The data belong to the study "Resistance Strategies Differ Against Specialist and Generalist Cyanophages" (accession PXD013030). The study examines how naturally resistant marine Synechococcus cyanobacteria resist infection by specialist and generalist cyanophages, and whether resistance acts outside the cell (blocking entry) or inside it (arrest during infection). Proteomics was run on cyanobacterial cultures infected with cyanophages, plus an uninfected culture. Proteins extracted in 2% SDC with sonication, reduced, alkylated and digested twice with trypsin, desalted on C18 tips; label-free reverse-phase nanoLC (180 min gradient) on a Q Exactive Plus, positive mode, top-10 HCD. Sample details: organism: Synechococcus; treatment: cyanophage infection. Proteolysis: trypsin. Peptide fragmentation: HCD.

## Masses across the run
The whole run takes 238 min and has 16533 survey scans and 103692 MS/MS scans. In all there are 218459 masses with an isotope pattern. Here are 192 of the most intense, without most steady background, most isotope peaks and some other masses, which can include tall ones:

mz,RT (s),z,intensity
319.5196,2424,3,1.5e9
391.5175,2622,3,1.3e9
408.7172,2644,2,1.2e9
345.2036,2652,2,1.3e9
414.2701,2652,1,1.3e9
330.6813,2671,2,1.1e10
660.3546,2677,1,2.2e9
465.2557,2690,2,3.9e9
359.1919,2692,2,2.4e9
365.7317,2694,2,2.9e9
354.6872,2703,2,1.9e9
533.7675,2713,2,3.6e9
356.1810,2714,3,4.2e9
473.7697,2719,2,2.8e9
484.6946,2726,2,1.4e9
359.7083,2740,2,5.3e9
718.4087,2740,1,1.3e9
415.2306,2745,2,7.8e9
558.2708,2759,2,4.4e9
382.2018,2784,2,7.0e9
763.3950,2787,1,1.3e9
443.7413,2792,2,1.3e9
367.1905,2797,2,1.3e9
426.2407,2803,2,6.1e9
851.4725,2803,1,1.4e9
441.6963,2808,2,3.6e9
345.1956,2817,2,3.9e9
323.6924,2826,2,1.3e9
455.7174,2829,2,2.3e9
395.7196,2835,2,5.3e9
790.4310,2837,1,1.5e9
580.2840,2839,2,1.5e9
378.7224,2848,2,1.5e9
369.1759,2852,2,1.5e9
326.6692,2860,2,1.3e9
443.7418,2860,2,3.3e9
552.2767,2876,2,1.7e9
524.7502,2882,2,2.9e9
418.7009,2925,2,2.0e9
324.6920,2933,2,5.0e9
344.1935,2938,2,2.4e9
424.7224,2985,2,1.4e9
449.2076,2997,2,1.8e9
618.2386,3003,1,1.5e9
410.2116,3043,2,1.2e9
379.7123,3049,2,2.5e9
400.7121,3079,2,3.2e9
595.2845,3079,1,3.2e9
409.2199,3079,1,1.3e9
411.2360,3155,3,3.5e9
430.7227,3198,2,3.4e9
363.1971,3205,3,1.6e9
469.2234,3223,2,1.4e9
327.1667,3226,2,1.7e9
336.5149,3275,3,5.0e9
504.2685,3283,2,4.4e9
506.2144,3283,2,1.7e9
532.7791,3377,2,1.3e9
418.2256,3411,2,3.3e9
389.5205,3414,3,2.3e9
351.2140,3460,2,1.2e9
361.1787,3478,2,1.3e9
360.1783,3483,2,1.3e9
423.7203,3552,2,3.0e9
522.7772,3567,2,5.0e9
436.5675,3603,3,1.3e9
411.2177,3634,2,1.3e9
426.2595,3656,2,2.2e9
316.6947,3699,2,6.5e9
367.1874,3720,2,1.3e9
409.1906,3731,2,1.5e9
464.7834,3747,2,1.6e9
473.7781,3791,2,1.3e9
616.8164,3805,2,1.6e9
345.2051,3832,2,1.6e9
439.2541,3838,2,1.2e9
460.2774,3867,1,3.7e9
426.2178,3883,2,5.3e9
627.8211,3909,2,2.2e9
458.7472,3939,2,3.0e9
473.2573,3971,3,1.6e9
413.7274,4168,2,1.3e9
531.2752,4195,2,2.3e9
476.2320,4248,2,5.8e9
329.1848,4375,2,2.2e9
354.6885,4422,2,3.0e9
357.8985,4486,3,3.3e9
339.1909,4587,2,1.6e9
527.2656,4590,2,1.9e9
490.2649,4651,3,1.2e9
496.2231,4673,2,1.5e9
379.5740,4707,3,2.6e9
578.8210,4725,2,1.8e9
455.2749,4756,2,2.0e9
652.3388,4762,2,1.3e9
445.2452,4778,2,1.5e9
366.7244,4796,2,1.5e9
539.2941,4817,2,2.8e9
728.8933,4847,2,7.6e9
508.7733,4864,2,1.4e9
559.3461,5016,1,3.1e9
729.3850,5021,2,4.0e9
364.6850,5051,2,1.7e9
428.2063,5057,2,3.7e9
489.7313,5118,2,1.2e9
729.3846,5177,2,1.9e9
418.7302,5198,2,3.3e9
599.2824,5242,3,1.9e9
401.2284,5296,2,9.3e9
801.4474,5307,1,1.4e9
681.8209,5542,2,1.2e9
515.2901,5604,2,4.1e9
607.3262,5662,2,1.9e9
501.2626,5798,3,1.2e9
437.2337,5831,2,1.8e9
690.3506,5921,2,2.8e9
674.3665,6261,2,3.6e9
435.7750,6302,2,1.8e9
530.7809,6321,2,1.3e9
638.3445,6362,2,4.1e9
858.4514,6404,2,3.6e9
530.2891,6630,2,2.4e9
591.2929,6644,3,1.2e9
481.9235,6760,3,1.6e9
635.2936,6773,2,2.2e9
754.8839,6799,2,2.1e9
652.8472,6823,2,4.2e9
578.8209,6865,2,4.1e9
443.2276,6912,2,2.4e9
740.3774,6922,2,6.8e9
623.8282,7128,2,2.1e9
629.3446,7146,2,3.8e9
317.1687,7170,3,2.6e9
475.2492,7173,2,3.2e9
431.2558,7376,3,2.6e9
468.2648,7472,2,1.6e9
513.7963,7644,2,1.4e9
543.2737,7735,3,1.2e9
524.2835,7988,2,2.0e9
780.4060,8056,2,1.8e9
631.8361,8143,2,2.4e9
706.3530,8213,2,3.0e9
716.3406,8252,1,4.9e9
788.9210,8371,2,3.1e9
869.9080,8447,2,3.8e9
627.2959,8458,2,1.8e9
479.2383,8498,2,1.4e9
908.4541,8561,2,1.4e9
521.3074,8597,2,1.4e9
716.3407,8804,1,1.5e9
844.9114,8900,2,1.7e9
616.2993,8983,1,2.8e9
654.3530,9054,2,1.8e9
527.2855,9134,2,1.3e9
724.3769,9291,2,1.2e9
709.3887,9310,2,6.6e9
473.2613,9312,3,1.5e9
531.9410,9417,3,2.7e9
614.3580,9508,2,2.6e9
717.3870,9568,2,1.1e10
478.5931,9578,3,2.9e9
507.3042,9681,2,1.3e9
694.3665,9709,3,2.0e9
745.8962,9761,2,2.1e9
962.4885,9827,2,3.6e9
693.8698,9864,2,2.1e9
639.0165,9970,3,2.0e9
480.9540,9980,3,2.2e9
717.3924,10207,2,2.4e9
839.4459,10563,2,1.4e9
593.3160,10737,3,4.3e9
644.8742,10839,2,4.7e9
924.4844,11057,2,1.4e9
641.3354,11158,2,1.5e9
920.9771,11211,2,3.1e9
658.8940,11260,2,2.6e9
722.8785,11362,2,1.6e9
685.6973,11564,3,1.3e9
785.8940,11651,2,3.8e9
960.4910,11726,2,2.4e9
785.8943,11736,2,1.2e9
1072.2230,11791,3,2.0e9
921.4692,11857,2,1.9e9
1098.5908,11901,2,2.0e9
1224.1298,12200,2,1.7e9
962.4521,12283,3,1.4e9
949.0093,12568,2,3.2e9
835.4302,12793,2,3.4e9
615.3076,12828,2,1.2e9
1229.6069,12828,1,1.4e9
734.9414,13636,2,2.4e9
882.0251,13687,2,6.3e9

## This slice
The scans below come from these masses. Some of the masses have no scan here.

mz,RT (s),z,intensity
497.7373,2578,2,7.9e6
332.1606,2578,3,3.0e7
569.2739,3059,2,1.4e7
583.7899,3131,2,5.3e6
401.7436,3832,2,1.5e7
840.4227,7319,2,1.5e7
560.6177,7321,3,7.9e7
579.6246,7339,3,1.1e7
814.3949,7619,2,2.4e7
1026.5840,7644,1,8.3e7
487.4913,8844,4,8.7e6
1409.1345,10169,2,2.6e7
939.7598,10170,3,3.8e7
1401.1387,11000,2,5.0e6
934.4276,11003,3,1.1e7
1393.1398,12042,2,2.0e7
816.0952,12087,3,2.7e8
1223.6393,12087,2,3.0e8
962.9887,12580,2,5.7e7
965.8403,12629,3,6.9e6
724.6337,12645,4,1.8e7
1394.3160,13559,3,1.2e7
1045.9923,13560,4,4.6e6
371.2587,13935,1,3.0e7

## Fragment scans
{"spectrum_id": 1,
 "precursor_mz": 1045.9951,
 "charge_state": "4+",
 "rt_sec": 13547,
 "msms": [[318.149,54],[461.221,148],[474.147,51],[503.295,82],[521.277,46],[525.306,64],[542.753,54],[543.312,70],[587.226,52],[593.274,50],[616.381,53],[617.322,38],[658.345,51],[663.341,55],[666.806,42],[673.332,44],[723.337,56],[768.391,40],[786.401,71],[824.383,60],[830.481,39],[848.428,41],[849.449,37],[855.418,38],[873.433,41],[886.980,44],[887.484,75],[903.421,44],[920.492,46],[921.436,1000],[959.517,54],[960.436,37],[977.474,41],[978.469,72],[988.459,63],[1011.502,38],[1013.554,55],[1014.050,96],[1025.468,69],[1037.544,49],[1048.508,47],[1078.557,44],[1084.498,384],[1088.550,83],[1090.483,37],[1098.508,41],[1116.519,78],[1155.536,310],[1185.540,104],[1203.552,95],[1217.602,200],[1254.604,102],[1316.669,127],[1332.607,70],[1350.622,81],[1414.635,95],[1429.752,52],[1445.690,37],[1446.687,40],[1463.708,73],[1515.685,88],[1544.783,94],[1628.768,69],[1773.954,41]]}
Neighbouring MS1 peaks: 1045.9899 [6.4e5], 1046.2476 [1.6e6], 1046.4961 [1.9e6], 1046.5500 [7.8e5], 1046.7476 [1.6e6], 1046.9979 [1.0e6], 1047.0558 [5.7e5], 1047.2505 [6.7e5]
Putative IDs: {"ITAGTVDQSDQSFLDDDQIEAGFVLTC(+57.02)VAYPTSDC(+57.02)TIK": 0.90}
Fragment ions:
y(8): 921.436
y(9): 1084.498
y(10): 1155.536
y(8)^2+: 461.221
b(12)-18: 1185.540
y(11): 1254.604
y(12): 1414.635
b(12): 1203.552
y(13): 1515.685
b(13): 1350.622
b(11): 1116.519
b(14): 1463.708
b(8): 786.401
b(13)-18: 1332.607
b(6): 543.312
y(14): 1628.768
b(6)-18: 525.306
b(10): 988.459
y(7): 824.383
y(6): 723.337
y(9)^2+: 542.753
DDDQ internal: 474.147
b(7): 658.345
y(4): 521.277
y(8)-18: 903.421
b(11)-18: 1098.508
b(9): 873.433
b(8)-18: 768.391
b(14)-17: 1446.687
b(9)-18: 855.418
b(14)-18: 1445.690
Likely interfering peptide: YLASLDLVEEEDVLSQLR [z=2] - y(4) 503.295, y(5) 616.381, y(8) 959.517, y(10) 1217.602, y(11) 1316.669, y(12) 1429.752, y(13) 1544.783

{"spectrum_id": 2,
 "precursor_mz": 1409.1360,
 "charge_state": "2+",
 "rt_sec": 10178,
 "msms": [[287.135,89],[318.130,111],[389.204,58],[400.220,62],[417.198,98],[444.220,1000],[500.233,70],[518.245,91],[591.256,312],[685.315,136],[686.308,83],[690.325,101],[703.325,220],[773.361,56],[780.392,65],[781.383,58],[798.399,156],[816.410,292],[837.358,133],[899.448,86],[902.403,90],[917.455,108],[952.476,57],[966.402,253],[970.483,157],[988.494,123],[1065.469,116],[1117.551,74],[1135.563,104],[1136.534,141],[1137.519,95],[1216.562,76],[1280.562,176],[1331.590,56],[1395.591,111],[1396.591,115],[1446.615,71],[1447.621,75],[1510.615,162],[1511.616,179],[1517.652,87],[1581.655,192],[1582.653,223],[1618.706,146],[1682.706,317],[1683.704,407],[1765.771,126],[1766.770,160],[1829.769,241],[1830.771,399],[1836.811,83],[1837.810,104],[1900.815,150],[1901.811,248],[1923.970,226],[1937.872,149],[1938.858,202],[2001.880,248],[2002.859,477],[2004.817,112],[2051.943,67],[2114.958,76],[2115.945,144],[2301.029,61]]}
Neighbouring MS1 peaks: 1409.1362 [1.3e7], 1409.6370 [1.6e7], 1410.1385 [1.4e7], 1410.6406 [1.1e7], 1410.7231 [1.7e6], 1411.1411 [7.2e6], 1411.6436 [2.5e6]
Putative IDs: {"TTDVTGQITAFTADDGSAVEM(+15.99)VM(+15.99)PGDR": 0.99}
Fragment ions:
y(4): 444.220
y(16) 13C: 1683.704
y(17) 13C: 1830.771
y(16): 1682.706
y(5): 591.256
b(8): 816.410
y(8): 966.402
y(18) 13C: 1901.811
y(17): 1829.769
y(15) 13C: 1582.653
b(7): 703.325
y(15): 1581.655
y(14) 13C: 1511.616
y(12): 1280.562
y(14): 1510.615
y(17)-64 13C: 1766.770
b(10)-18: 970.483
b(8)-18: 798.399
y(18): 1900.815
y(16)-64: 1618.706
b(7)-18: 685.315
y(7): 837.358
y(17)-64: 1765.771
b(10): 988.494
y(9): 1065.469
y(13) 13C: 1396.591
y(13): 1395.591
b(3): 318.130
b(9): 917.455
y(18)-64 13C: 1837.810
b(11): 1135.563
y(6): 690.325
b(4): 417.198
b(5): 518.245
y(8)-64: 902.403
TGQ internal: 287.135
y(15)-64: 1517.652
b(9)-18: 899.448
y(18)-64: 1836.811
y(12)-64: 1216.562
y(14)-64 13C: 1447.621
b(11)-18: 1117.551
y(14)-64: 1446.615
b(5)-18: 500.233
TGQI internal: 400.220
a(4): 389.204
y(7)-64: 773.361
y(13)-64: 1331.590

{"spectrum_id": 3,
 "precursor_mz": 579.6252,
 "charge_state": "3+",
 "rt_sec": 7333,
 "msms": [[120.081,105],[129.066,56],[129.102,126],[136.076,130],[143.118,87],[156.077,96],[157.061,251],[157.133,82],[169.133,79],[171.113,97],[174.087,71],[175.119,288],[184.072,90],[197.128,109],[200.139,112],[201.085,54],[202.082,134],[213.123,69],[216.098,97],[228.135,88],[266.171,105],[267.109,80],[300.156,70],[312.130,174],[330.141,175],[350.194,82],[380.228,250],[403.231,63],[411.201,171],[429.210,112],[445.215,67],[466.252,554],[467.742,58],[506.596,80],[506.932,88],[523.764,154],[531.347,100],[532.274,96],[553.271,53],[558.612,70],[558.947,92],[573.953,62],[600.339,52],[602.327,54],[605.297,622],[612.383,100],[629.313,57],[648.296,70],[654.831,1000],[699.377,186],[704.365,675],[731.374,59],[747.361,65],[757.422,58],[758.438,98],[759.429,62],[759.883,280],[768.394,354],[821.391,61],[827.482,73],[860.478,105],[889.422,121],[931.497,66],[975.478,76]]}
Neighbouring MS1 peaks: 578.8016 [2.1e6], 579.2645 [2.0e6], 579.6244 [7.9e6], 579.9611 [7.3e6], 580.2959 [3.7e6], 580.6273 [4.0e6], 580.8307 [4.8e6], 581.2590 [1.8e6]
Putative IDs: {"(+57.02)-GSQVVYDGDLDSLRR": 0.70}
Fragment ions:
y(11)^2+: 654.831
y(12)^2+: 704.365
y(10)^2+: 605.297
y(8)^2+: 466.252
y(13)^2+: 768.394
y(1): 175.119
y(13)-17^2+: 759.883
y(6)^2+: 380.228
b(3): 330.141
b(3)-18: 312.130
b(4)-18: 411.201
y(9)^2+: 523.764
b(2): 202.082
Y immonium: 136.076
b(4): 429.210
QV-28 internal: 200.139
y(4)^2+: 266.171
SQ internal: 216.098
b(2)-18: 184.072
QV internal: 228.135
a(2): 174.087
y(8): 931.497
prec-17^3+: 573.953

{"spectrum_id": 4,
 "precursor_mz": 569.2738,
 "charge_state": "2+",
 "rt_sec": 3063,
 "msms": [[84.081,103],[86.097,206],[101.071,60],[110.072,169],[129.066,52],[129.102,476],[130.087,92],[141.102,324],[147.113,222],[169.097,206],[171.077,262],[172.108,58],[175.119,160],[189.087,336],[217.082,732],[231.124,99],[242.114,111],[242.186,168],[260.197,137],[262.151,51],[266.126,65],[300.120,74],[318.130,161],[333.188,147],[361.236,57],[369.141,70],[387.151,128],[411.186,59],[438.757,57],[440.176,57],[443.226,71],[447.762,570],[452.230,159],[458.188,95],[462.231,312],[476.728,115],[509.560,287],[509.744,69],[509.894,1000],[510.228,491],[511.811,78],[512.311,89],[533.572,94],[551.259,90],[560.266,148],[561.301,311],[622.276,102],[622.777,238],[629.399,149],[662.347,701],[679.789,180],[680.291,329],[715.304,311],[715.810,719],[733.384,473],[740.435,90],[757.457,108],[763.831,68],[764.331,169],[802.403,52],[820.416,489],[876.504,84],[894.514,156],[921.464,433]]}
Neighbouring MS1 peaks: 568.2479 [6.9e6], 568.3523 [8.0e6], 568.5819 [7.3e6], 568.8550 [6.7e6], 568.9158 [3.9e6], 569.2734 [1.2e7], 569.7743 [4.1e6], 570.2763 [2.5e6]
Putative IDs: {"TDTSATVEASR": 0.99}
Fragment ions:
b(2): 217.082
y(6): 662.347
y(8): 820.416
y(7): 733.384
y(9): 921.464
a(2): 189.087
y(4): 462.231
y(5): 561.301
b(3): 318.130
y(1): 175.119
y(9)-18^2+: 452.230
prec-18^2+: 560.266
y(3): 333.188
b(4)-18: 387.151
b(5)-18: 458.188
b(3)-18: 300.120
y(10)-18^2+: 509.744
y(8)-18: 802.403
y(2): 262.151
Likely interfering peptide: LKHQGAGAILK [z=2] - y(1) 147.113, b(2) 242.186, y(2) 260.197, y(7) 629.399, y(8) 757.457, b(9) 876.504, y(9) 894.514

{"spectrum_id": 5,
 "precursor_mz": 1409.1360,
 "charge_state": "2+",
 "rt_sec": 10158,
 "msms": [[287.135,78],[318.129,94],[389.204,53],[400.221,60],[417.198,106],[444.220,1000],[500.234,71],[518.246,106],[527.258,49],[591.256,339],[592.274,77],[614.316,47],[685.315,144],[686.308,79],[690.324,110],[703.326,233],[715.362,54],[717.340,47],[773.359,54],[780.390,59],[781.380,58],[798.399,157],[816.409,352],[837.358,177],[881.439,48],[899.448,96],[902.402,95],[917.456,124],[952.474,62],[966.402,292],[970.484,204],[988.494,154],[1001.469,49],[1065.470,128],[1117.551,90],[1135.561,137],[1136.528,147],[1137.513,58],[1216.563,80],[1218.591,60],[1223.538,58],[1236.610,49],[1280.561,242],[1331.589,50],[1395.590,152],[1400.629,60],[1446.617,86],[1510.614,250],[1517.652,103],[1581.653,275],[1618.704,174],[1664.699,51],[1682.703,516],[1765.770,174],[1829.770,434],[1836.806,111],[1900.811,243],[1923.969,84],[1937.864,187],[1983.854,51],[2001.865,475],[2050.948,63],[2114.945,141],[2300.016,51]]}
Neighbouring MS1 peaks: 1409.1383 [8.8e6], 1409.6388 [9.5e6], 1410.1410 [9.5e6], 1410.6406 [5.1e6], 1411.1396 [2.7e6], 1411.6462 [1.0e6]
Same precursor as scan 2 and at about the same time. Shared peaks include scan 2's y(9), y(12), y(13), y(14), y(15), y(16), y(17) and y(18).
Putative IDs: {"TTDVTGQITAFTADDGSAVEM(+15.99)VM(+15.99)PGDR": 0.99}
Fragment ions:
y(4): 444.220
y(16): 1682.703
y(19): 2001.865
y(17): 1829.770
b(8): 816.409
y(5): 591.256
y(8): 966.402
y(15): 1581.653
y(14): 1510.614
y(18): 1900.811
y(12): 1280.561
b(7): 703.326
b(10)-18: 970.484
y(19)-64: 1937.864
y(7): 837.358
y(17)-64: 1765.770
y(16)-64: 1618.704
b(8)-18: 798.399
b(10): 988.494
y(13): 1395.590
b(7)-18: 685.315
y(20): 2114.945
b(11): 1135.561
y(9): 1065.470
b(9): 917.456
y(18)-64: 1836.806
y(6): 690.324
b(5): 518.246
b(4): 417.198
y(15)-64: 1517.652
b(9)-18: 899.448
y(8)-64: 902.402
b(3): 318.129
b(11)-18: 1117.551
y(14)-64: 1446.617
y(12)-64: 1216.563
TGQ internal: 287.135
b(5)-18: 500.234
y(20)-64: 2050.948
b(12)-18: 1218.591
TGQI internal: 400.221
prec-17^2+: 1400.629
y(11): 1223.538
y(7)-64: 773.359
a(4): 389.204
y(19)-18: 1983.854
y(22): 2300.016
y(13)-64: 1331.589
b(12): 1236.610
y(5)-64: 527.258
y(9)-64: 1001.469

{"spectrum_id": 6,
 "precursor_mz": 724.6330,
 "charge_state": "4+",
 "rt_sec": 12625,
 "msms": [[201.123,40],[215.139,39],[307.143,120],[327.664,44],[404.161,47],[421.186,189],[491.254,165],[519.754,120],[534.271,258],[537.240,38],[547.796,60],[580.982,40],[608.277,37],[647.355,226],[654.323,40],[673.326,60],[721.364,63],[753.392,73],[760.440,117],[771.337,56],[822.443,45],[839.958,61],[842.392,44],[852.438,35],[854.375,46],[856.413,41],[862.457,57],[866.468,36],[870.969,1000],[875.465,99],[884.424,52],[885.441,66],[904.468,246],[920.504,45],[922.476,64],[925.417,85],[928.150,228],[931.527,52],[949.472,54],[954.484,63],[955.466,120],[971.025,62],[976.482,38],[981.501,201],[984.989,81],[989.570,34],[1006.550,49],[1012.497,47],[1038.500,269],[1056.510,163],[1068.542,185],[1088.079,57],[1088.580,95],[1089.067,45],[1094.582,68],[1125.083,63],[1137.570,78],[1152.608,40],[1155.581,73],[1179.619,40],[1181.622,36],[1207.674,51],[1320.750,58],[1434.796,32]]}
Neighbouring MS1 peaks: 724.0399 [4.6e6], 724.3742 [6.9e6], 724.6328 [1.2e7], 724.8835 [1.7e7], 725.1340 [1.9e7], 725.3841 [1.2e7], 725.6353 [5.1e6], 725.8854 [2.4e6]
Putative IDs: {"IAGVNHEYATVPGVREDVLDILLNC(+57.02)K": 0.99}
Fragment ions:
y(15)^2+: 870.969
b(10)-18: 1038.500
y(4): 534.271
y(24)^3+: 904.468
y(25)^3+: 928.150
y(5): 647.355
y(3): 421.186
b(20)^2+: 1068.542
b(10): 1056.510
y(2): 307.143
b(10)-18^2+: 519.754
b(9): 955.466
y(6): 760.440
y(7): 875.465
y(19)^2+ 13C: 1088.580
b(11)-18: 1137.570
b(11): 1155.581
b(18)^2+: 954.484
b(7): 721.364
b(21)^2+: 1125.083
y(17)^2+: 971.025
y(15)-17^2+: 862.457
y(19)^2+: 1088.079
b(8): 884.424
y(18)^2+: 1006.550
y(3)-17: 404.161
y(16)^2+: 920.504
y(14)^2+: 822.443
y(20)^2+: 1152.608
TV internal: 201.123
y(15)^3+: 580.982
PGVRED internal: 654.323
b(22)^2+: 1181.622
y(22)^3+: 852.438

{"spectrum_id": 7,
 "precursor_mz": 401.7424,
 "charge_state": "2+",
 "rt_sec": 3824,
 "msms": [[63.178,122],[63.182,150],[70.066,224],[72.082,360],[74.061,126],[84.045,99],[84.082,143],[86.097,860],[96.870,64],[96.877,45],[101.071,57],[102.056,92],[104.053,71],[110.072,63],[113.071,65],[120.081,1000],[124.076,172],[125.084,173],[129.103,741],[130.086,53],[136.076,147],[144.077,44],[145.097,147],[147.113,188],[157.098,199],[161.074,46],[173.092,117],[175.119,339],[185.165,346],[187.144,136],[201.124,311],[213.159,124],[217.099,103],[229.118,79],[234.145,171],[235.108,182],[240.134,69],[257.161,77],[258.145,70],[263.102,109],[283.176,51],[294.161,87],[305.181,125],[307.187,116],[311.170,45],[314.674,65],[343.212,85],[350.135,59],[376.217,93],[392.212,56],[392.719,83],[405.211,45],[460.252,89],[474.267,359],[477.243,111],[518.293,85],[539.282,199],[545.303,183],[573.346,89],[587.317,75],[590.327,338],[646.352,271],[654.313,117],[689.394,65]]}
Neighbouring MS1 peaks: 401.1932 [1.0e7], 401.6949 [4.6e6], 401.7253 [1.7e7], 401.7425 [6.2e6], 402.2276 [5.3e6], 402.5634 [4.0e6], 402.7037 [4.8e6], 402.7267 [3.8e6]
Putative IDs: {"LVINSTR": 0.95}
Fragment ions:
L/I immonium: 86.097
V immonium: 72.082
a(2): 185.165
y(1): 175.119
y(5): 590.327
T immonium: 74.061
b(2): 213.159
y(4): 477.243
y(6): 689.394

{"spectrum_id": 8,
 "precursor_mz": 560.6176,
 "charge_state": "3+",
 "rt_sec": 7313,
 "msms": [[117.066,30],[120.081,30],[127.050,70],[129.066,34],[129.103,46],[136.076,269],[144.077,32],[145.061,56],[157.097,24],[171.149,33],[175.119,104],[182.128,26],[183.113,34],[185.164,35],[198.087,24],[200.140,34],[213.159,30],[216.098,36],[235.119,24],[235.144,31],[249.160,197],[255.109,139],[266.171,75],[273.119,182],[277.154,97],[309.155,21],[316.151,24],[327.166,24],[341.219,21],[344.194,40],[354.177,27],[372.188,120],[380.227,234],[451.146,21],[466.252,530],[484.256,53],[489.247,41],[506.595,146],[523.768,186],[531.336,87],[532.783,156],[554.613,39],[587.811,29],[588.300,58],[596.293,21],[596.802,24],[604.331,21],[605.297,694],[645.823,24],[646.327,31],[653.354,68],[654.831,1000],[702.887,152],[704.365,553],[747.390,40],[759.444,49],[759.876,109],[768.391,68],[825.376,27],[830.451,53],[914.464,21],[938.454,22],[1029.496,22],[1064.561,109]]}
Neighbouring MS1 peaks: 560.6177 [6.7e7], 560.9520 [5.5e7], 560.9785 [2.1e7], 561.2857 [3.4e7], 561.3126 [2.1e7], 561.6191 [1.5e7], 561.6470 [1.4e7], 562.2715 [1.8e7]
Putative IDs: {"GSQVVYDGDLDSLRR": 0.99}
Fragment ions:
y(11)^2+: 654.831
y(10)^2+: 605.297
y(12)^2+: 704.365
y(8)^2+: 466.252
Y immonium: 136.076
y(6)^2+: 380.227
y(9)^2+: 523.768
b(3): 273.119
b(3)-18: 255.109
b(4): 372.188
y(13)-17^2+: 759.876
y(1): 175.119
y(4): 531.336
y(4)^2+: 266.171
b(2)-18: 127.050
y(13)^2+: 768.391
b(2): 145.061
y(6): 759.444
a(4): 344.194
prec-18^3+: 554.613
SQ internal: 216.098
y(11)-18^2+ 13C: 646.327
a(2): 117.066
b(4)-18: 354.177
LDS internal: 316.151
y(11)-18^2+: 645.823
SQ-18 internal: 198.087
y(9)-17: 1029.496
y(10)-18^2+: 596.293
y(8)-17: 914.464
YDGD internal: 451.146

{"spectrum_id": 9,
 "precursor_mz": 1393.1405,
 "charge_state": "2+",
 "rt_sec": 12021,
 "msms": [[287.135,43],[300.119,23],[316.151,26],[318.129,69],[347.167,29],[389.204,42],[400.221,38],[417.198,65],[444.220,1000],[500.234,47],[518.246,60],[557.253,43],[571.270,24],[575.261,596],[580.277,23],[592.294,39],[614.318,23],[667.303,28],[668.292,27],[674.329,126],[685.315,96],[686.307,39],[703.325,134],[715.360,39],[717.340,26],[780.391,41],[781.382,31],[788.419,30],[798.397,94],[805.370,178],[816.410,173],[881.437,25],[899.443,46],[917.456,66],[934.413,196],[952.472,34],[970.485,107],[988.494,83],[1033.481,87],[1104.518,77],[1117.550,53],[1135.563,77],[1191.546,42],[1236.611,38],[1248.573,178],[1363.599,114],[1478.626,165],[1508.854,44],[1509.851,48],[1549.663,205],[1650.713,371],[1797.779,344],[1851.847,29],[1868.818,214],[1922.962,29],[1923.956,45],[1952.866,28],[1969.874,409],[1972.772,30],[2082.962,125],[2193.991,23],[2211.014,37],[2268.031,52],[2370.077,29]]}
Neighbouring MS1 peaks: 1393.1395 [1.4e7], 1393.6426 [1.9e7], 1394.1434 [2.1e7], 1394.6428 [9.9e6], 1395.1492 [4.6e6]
Against scan 2, the neutral mass is about 31.99 Da lighter. Recurring here: scan 2's b(4), b(5), b(7), b(8), b(9), b(10), b(11) and y(4). Moved by the same mass: scan 2's y(7) to 805.370, y(8) to 934.413, y(9) to 1033.481, y(12) to 1248.573, y(13) to 1363.599.
Putative IDs: {"TTDVTGQITAFTADDGSAVEMVMPGDR": 0.99}
Fragment ions:
y(4): 444.220
y(19): 1969.874
y(16): 1650.713
y(17): 1797.779
y(18): 1868.818
y(15): 1549.663
y(8): 934.413
y(12): 1248.573
y(7): 805.370
b(8): 816.410
y(14): 1478.626
b(7): 703.325
y(6): 674.329
y(20): 2082.962
y(13): 1363.599
b(10)-18: 970.485
b(7)-18: 685.315
b(8)-18: 798.397
y(9): 1033.481
b(10): 988.494
b(11): 1135.563
y(10): 1104.518
b(3): 318.129
b(9): 917.456
b(4): 417.198
b(5): 518.246
b(11)-18: 1117.550
y(22): 2268.031
b(5)-18: 500.234
b(9)-18: 899.443
b(6)-18: 557.253
TGQ internal: 287.135
a(4): 389.204
y(11): 1191.546
b(12): 1236.611
TGQI internal: 400.221
b(22): 2211.014
a(8): 788.419
y(3): 347.167
b(19): 1851.847
TDV internal: 316.151
b(3)-18: 300.119
b(22)-17: 2193.991

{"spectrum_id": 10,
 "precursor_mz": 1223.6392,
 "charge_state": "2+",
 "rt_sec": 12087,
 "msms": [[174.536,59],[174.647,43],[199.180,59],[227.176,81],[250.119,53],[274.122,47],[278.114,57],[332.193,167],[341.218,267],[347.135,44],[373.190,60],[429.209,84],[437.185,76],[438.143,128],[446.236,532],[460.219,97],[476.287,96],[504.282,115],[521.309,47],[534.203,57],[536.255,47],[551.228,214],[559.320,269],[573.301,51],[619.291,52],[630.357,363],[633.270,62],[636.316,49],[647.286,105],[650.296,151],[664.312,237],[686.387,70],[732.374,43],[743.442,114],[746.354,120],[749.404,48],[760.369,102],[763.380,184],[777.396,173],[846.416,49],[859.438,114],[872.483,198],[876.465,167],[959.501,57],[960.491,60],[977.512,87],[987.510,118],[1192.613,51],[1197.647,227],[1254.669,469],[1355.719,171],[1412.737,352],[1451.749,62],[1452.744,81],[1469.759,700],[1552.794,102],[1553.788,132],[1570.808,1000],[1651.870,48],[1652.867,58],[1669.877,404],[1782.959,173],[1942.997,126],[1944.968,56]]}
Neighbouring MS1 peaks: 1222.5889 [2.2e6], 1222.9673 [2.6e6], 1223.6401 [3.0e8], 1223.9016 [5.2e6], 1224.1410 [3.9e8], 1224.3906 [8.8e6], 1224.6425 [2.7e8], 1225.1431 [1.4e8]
Putative IDs: {"LINYC(+57.02)LVTGGTGPLDELAINGQK": 0.99}
Fragment ions:
y(16): 1570.808
y(15): 1469.759
y(4): 446.236
y(12): 1254.669
y(17): 1669.877
y(6): 630.357
y(14): 1412.737
y(5): 559.320
b(3): 341.218
b(5): 664.312
y(11): 1197.647
INYC(+57.02) internal: 551.228
y(8): 872.483
b(6): 777.396
y(18): 1782.959
y(13): 1355.719
y(3): 332.193
b(7): 876.465
y(16)-17: 1553.788
NYC(+57.02) internal: 438.143
y(19): 1942.997
y(9): 987.510
b(4): 504.282
y(7): 743.442
b(7)-17: 859.438
b(5)-17: 647.286
y(16)-18: 1552.794
b(6)-17: 760.369
a(4): 476.287
b(8): 977.512
y(4)-17: 429.209
y(15)-17: 1452.744
b(2): 227.176
YC(+57.02)L internal: 437.185
y(15)-18: 1451.749
C(+57.02)LV internal: 373.190
b(8)-17: 960.491
a(2): 199.180
y(17)-18 13C: 1652.867
b(8)-18: 959.501
NY internal: 278.114
NY-28 internal: 250.119
b(11): 1192.613
a(5): 636.316
a(6): 749.404
y(17)-18: 1651.870
YC(+57.02)LV internal: 536.255
C(+57.02)L internal: 274.122

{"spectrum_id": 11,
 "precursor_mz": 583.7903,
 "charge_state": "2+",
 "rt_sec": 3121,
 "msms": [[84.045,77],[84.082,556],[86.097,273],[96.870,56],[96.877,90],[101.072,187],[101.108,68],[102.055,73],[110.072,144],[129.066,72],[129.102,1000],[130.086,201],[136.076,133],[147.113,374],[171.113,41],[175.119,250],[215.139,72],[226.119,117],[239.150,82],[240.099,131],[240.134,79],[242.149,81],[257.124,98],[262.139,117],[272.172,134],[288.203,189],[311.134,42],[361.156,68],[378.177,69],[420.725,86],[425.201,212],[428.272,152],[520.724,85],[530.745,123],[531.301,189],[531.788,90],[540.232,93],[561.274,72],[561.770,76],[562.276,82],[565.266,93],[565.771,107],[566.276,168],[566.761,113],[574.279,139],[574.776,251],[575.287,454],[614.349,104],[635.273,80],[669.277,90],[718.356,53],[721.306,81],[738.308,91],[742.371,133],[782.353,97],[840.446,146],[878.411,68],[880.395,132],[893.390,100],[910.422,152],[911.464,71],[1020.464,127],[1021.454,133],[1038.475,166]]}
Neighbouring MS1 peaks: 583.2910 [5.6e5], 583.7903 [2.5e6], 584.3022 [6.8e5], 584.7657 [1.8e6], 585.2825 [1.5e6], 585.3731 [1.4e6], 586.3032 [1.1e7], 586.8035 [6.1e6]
Putative IDs: {"KQQIEDYDK": 0.99}
Fragment ions:
y(1)-18: 129.102
K-17 immonium: 84.082
y(1): 147.113
L/I immonium: 86.097
prec-18^2+: 574.776
y(3): 425.201
y(1)-17: 130.086
Q immonium: 101.072
y(8): 1038.475
y(7): 910.422
Y immonium: 136.076
b(6): 742.371
y(8)-17: 1021.454
b(8): 1020.464
y(2): 262.139
y(7)-17: 893.390
y(6): 782.353
y(4): 540.232
y(5): 669.277
b(2)-18: 239.150
b(2)-17: 240.134
E-18 immonium: 84.045
E immonium: 102.055
a(1): 101.108

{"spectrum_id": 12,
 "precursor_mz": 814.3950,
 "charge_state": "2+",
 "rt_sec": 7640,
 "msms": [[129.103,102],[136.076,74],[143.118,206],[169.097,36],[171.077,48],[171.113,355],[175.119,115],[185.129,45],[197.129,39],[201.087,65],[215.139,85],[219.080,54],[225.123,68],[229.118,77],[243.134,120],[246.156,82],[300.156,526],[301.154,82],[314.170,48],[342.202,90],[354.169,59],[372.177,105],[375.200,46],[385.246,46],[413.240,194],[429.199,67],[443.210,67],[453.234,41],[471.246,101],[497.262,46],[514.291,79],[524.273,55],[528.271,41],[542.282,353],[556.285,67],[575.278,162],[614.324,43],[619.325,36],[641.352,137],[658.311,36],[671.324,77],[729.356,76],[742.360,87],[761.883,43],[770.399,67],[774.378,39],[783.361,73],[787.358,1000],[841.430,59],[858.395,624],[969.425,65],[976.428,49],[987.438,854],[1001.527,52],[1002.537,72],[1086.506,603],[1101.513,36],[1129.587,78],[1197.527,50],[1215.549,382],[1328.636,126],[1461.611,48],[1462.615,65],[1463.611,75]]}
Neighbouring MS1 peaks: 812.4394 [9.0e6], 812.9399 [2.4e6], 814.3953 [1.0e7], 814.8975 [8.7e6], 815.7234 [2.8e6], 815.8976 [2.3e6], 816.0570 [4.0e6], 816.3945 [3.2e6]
Putative IDs: {"AVELEVEAPDAEEAR": 0.99}
Fragment ions:
y(7): 787.358
y(9): 987.438
y(8): 858.395
y(10): 1086.506
b(3): 300.156
y(11): 1215.549
b(2): 171.113
b(5): 542.282
a(2): 143.118
b(4): 413.240
y(5): 575.278
b(6): 641.352
y(12): 1328.636
EL internal: 243.134
y(1): 175.119
ELE internal: 372.177
VELE internal: 471.246
VEL internal: 342.202
EL-28 internal: 215.139
y(2): 246.156
VE internal: 229.118
EL-18 internal: 225.123
b(7): 770.399
EVEA internal: 429.199
EA internal: 201.087
y(9)-18: 969.425
ELE-18 internal: 354.169
b(8): 841.430
b(5)-18: 524.273
a(4): 385.246
y(3): 375.200
AP internal: 169.097

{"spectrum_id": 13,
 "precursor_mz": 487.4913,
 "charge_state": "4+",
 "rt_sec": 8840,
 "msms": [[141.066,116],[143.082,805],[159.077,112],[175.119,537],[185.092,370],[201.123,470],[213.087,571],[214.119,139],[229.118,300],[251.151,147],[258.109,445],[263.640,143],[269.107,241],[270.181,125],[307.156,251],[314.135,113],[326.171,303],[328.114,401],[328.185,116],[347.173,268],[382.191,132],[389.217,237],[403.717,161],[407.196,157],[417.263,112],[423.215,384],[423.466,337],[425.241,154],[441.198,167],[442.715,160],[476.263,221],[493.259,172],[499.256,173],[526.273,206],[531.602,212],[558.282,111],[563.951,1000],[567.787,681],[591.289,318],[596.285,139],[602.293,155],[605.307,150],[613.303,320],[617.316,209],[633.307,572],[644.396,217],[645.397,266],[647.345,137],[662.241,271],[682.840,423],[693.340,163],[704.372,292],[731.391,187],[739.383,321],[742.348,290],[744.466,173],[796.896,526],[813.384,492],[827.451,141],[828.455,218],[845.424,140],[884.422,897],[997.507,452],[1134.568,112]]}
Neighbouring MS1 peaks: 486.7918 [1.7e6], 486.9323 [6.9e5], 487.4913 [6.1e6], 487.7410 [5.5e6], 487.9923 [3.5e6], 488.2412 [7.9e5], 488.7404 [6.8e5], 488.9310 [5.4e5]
Putative IDs: {"AADPDLVMHLAAESHVDR": 0.99}
Fragment ions:
y(15)^3+: 563.951
y(8): 884.422
b(2): 143.082
b(11)^2+: 567.787
y(11)^2+: 633.307
DP internal: 213.087
y(1): 175.119
y(14)^2+: 796.896
b(8): 813.384
DL-28 internal: 201.123
y(9): 997.507
b(3): 258.109
y(12)^2+: 682.840
DPD internal: 328.114
y(15)^4+: 423.215
DP-28 internal: 185.092
y(15)^4+ 13C: 423.466
y(13)^2+: 739.383
y(5): 613.303
PDL internal: 326.171
DL internal: 229.118
y(6): 742.348
y(5)^2+: 307.156
MH internal: 269.107
y(3): 389.217
y(14)^3+: 531.602
y(4): 526.273
y(9)^2+: 499.256
y(13)^3+: 493.259
DPDL internal: 441.198
PDLVMH internal: 693.340
y(8)^2+: 442.715
y(7)^2+: 407.196
y(16)^3+: 602.293
PDLV internal: 425.241
HL internal: 251.151
y(4)^2+: 263.640
y(15)^2+: 845.424
MHL internal: 382.191
DLV internal: 328.185
b(11): 1134.568

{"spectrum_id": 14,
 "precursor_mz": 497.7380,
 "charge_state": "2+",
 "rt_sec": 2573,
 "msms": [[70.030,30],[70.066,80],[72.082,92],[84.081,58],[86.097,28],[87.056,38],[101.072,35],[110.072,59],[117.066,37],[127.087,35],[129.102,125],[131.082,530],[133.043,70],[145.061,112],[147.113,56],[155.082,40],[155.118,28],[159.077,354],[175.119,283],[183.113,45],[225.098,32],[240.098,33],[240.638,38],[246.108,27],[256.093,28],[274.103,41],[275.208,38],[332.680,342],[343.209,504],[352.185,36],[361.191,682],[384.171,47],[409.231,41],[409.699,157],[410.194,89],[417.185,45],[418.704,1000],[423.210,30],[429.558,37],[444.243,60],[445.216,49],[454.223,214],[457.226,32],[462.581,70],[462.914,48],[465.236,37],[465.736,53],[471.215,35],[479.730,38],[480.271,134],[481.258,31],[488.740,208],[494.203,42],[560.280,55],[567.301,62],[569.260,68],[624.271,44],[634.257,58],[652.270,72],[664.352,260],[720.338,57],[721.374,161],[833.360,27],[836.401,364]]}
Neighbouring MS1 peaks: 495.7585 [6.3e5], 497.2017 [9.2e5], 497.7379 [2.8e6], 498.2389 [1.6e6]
Putative IDs: {"SAN(+0.98)GPSHPAR": 0.99}
Fragment ions:
y(8)^2+: 418.704
y(7)^2+: 361.191
a(2): 131.082
y(3): 343.209
y(8): 836.401
b(2): 159.077
y(6)^2+: 332.680
y(1): 175.119
y(6): 664.352
y(9)^2+: 454.223
y(7): 721.374
y(8)-18^2+: 409.699
y(4): 480.271
y(8)-17^2+: 410.194
P immonium: 70.066
b(7): 652.270
y(5): 567.301
H immonium: 110.072
b(7)-18: 634.257
y(9)-18^2+: 445.216
a(7): 624.271
b(3): 274.103
GP internal: 155.082
y(7)-18^2+: 352.185
GP-28 internal: 127.087
SH internal: 225.098
b(3)-18: 256.093
a(3): 246.108

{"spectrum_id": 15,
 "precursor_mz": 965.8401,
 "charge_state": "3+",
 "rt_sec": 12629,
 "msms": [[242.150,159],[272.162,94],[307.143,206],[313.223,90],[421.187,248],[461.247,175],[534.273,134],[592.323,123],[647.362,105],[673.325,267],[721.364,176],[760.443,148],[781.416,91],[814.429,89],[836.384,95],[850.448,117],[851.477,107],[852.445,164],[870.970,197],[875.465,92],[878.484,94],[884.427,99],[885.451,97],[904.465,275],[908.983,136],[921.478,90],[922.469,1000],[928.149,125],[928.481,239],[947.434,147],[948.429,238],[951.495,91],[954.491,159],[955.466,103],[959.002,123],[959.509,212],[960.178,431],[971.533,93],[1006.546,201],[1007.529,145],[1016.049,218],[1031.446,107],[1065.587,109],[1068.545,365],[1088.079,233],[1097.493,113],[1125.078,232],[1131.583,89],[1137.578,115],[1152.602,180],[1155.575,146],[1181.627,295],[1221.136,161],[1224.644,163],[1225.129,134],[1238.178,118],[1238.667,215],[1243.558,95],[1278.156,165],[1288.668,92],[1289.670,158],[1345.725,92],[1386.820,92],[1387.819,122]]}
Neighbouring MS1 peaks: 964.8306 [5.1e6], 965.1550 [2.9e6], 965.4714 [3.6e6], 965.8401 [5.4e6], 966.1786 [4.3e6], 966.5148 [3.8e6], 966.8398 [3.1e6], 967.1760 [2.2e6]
The same neutral mass as scan 6, in a different charge state and at about the same time. Shared peaks include scan 6's y(6), y(7), y(15)^2+, y(18)^2+, y(19)^2+, y(20)^2+, y(24)^3+ and y(25)^3+.
Putative IDs: {"IAGVNHEYATVPGVREDVLDILLNC(+57.02)K": 0.99}
Fragment ions:
prec-17^3+: 960.178
b(20)^2+: 1068.545
b(22)^2+: 1181.627
y(24)^3+: 904.465
y(3): 421.187
y(25)^3+ 13C: 928.481
y(19)^2+: 1088.079
b(21)^2+: 1125.078
y(2): 307.143
y(18)^2+: 1006.546
y(15)^2+: 870.970
y(20)^2+: 1152.602
b(7): 721.364
y(22)^2+: 1278.156
y(21)^2+: 1221.136
b(3): 242.150
b(18)^2+: 954.491
y(6): 760.443
b(11): 1155.575
y(4): 534.273
y(25)^3+: 928.149
b(6): 592.323
b(23)^2+: 1238.178
b(11)-18: 1137.578
y(5): 647.362
b(9): 955.466
b(8): 884.427
ATV internal: 272.162
y(8)-17: 971.533
y(7): 875.465

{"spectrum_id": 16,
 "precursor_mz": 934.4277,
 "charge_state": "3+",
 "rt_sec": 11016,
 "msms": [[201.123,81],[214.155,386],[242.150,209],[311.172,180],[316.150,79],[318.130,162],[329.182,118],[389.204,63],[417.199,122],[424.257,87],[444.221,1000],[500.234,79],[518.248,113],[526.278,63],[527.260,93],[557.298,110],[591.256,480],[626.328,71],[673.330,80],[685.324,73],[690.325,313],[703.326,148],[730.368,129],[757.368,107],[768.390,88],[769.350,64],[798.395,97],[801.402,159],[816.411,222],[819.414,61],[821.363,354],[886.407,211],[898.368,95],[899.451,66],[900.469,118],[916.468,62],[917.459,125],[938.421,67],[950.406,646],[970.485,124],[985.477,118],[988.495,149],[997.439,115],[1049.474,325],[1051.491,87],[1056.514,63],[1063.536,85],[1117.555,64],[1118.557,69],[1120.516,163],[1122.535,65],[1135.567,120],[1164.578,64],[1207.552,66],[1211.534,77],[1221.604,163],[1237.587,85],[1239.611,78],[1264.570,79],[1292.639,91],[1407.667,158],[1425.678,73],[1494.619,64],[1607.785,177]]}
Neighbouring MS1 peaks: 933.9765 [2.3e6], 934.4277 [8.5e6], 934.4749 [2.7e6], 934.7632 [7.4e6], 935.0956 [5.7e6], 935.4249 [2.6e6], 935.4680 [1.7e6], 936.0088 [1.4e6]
Compared with scan 2, the neutral mass is about 16.00 Da lighter. Recurring here: scan 2's b(7), b(8), b(9), b(10), b(11), y(4), y(5) and y(6). Shifted by that mass: scan 2's y(7) to 821.363, y(8) to 950.406, y(9) to 1049.474, y(12) to 1264.570, y(14) to 1494.619.
Putative IDs: {"TTDVTGQITAFTADDGSAVEMVM(+15.99)PGDR": 0.99}
Fragment ions:
y(4): 444.221
y(8): 950.406
y(5): 591.256
QI-28 internal: 214.155
y(7): 821.363
y(9): 1049.474
y(6): 690.325
b(8): 816.411
y(8)-64: 886.407
QI internal: 242.150
y(10): 1120.516
b(3): 318.130
b(10): 988.495
b(7): 703.326
b(9): 917.459
b(10)-18: 970.485
b(4): 417.199
b(11): 1135.567
y(9)-64: 985.477
b(5): 518.248
y(7)-64: 757.368
b(8)-18: 798.395
y(5)-64: 527.260
VT internal: 201.123
b(5)-18: 500.234
TDV internal: 316.150
y(12): 1264.570
y(6)-64: 626.328
b(11)-18 13C: 1118.557
b(9)-18: 899.451
y(11): 1207.552
b(11)-18: 1117.555
y(14): 1494.619
a(4): 389.204
y(10)-64: 1056.514

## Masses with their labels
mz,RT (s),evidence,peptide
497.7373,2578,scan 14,SAN(+0.98)GPSHPAR
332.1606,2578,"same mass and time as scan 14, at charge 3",SAN(+0.98)GPSHPAR
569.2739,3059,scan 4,TDTSATVEASR
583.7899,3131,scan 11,KQQIEDYDK
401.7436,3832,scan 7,LVINSTR
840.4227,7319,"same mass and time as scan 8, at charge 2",GSQVVYDGDLDSLRR
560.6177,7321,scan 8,GSQVVYDGDLDSLRR
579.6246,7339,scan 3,(+57.02)-GSQVVYDGDLDSLRR (uncertain)
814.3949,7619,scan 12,AVELEVEAPDAEEAR
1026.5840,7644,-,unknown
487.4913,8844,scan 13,AADPDLVMHLAAESHVDR
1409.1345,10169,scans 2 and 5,TTDVTGQITAFTADDGSAVEM(+15.99)VM(+15.99)PGDR
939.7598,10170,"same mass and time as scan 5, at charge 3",TTDVTGQITAFTADDGSAVEM(+15.99)VM(+15.99)PGDR
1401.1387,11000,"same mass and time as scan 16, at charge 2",TTDVTGQITAFTADDGSAVEMVM(+15.99)PGDR
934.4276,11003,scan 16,TTDVTGQITAFTADDGSAVEMVM(+15.99)PGDR
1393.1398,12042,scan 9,TTDVTGQITAFTADDGSAVEMVMPGDR
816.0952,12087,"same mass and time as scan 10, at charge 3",LINYC(+57.02)LVTGGTGPLDELAINGQK
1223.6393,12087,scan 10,LINYC(+57.02)LVTGGTGPLDELAINGQK
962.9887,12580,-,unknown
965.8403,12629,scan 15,IAGVNHEYATVPGVREDVLDILLNC(+57.02)K
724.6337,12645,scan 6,IAGVNHEYATVPGVREDVLDILLNC(+57.02)K
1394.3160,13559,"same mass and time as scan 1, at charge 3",ITAGTVDQSDQSFLDDDQIEAGFVLTC(+57.02)VAYPTSDC(+57.02)TIK
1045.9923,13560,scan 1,ITAGTVDQSDQSFLDDDQIEAGFVLTC(+57.02)VAYPTSDC(+57.02)TIK
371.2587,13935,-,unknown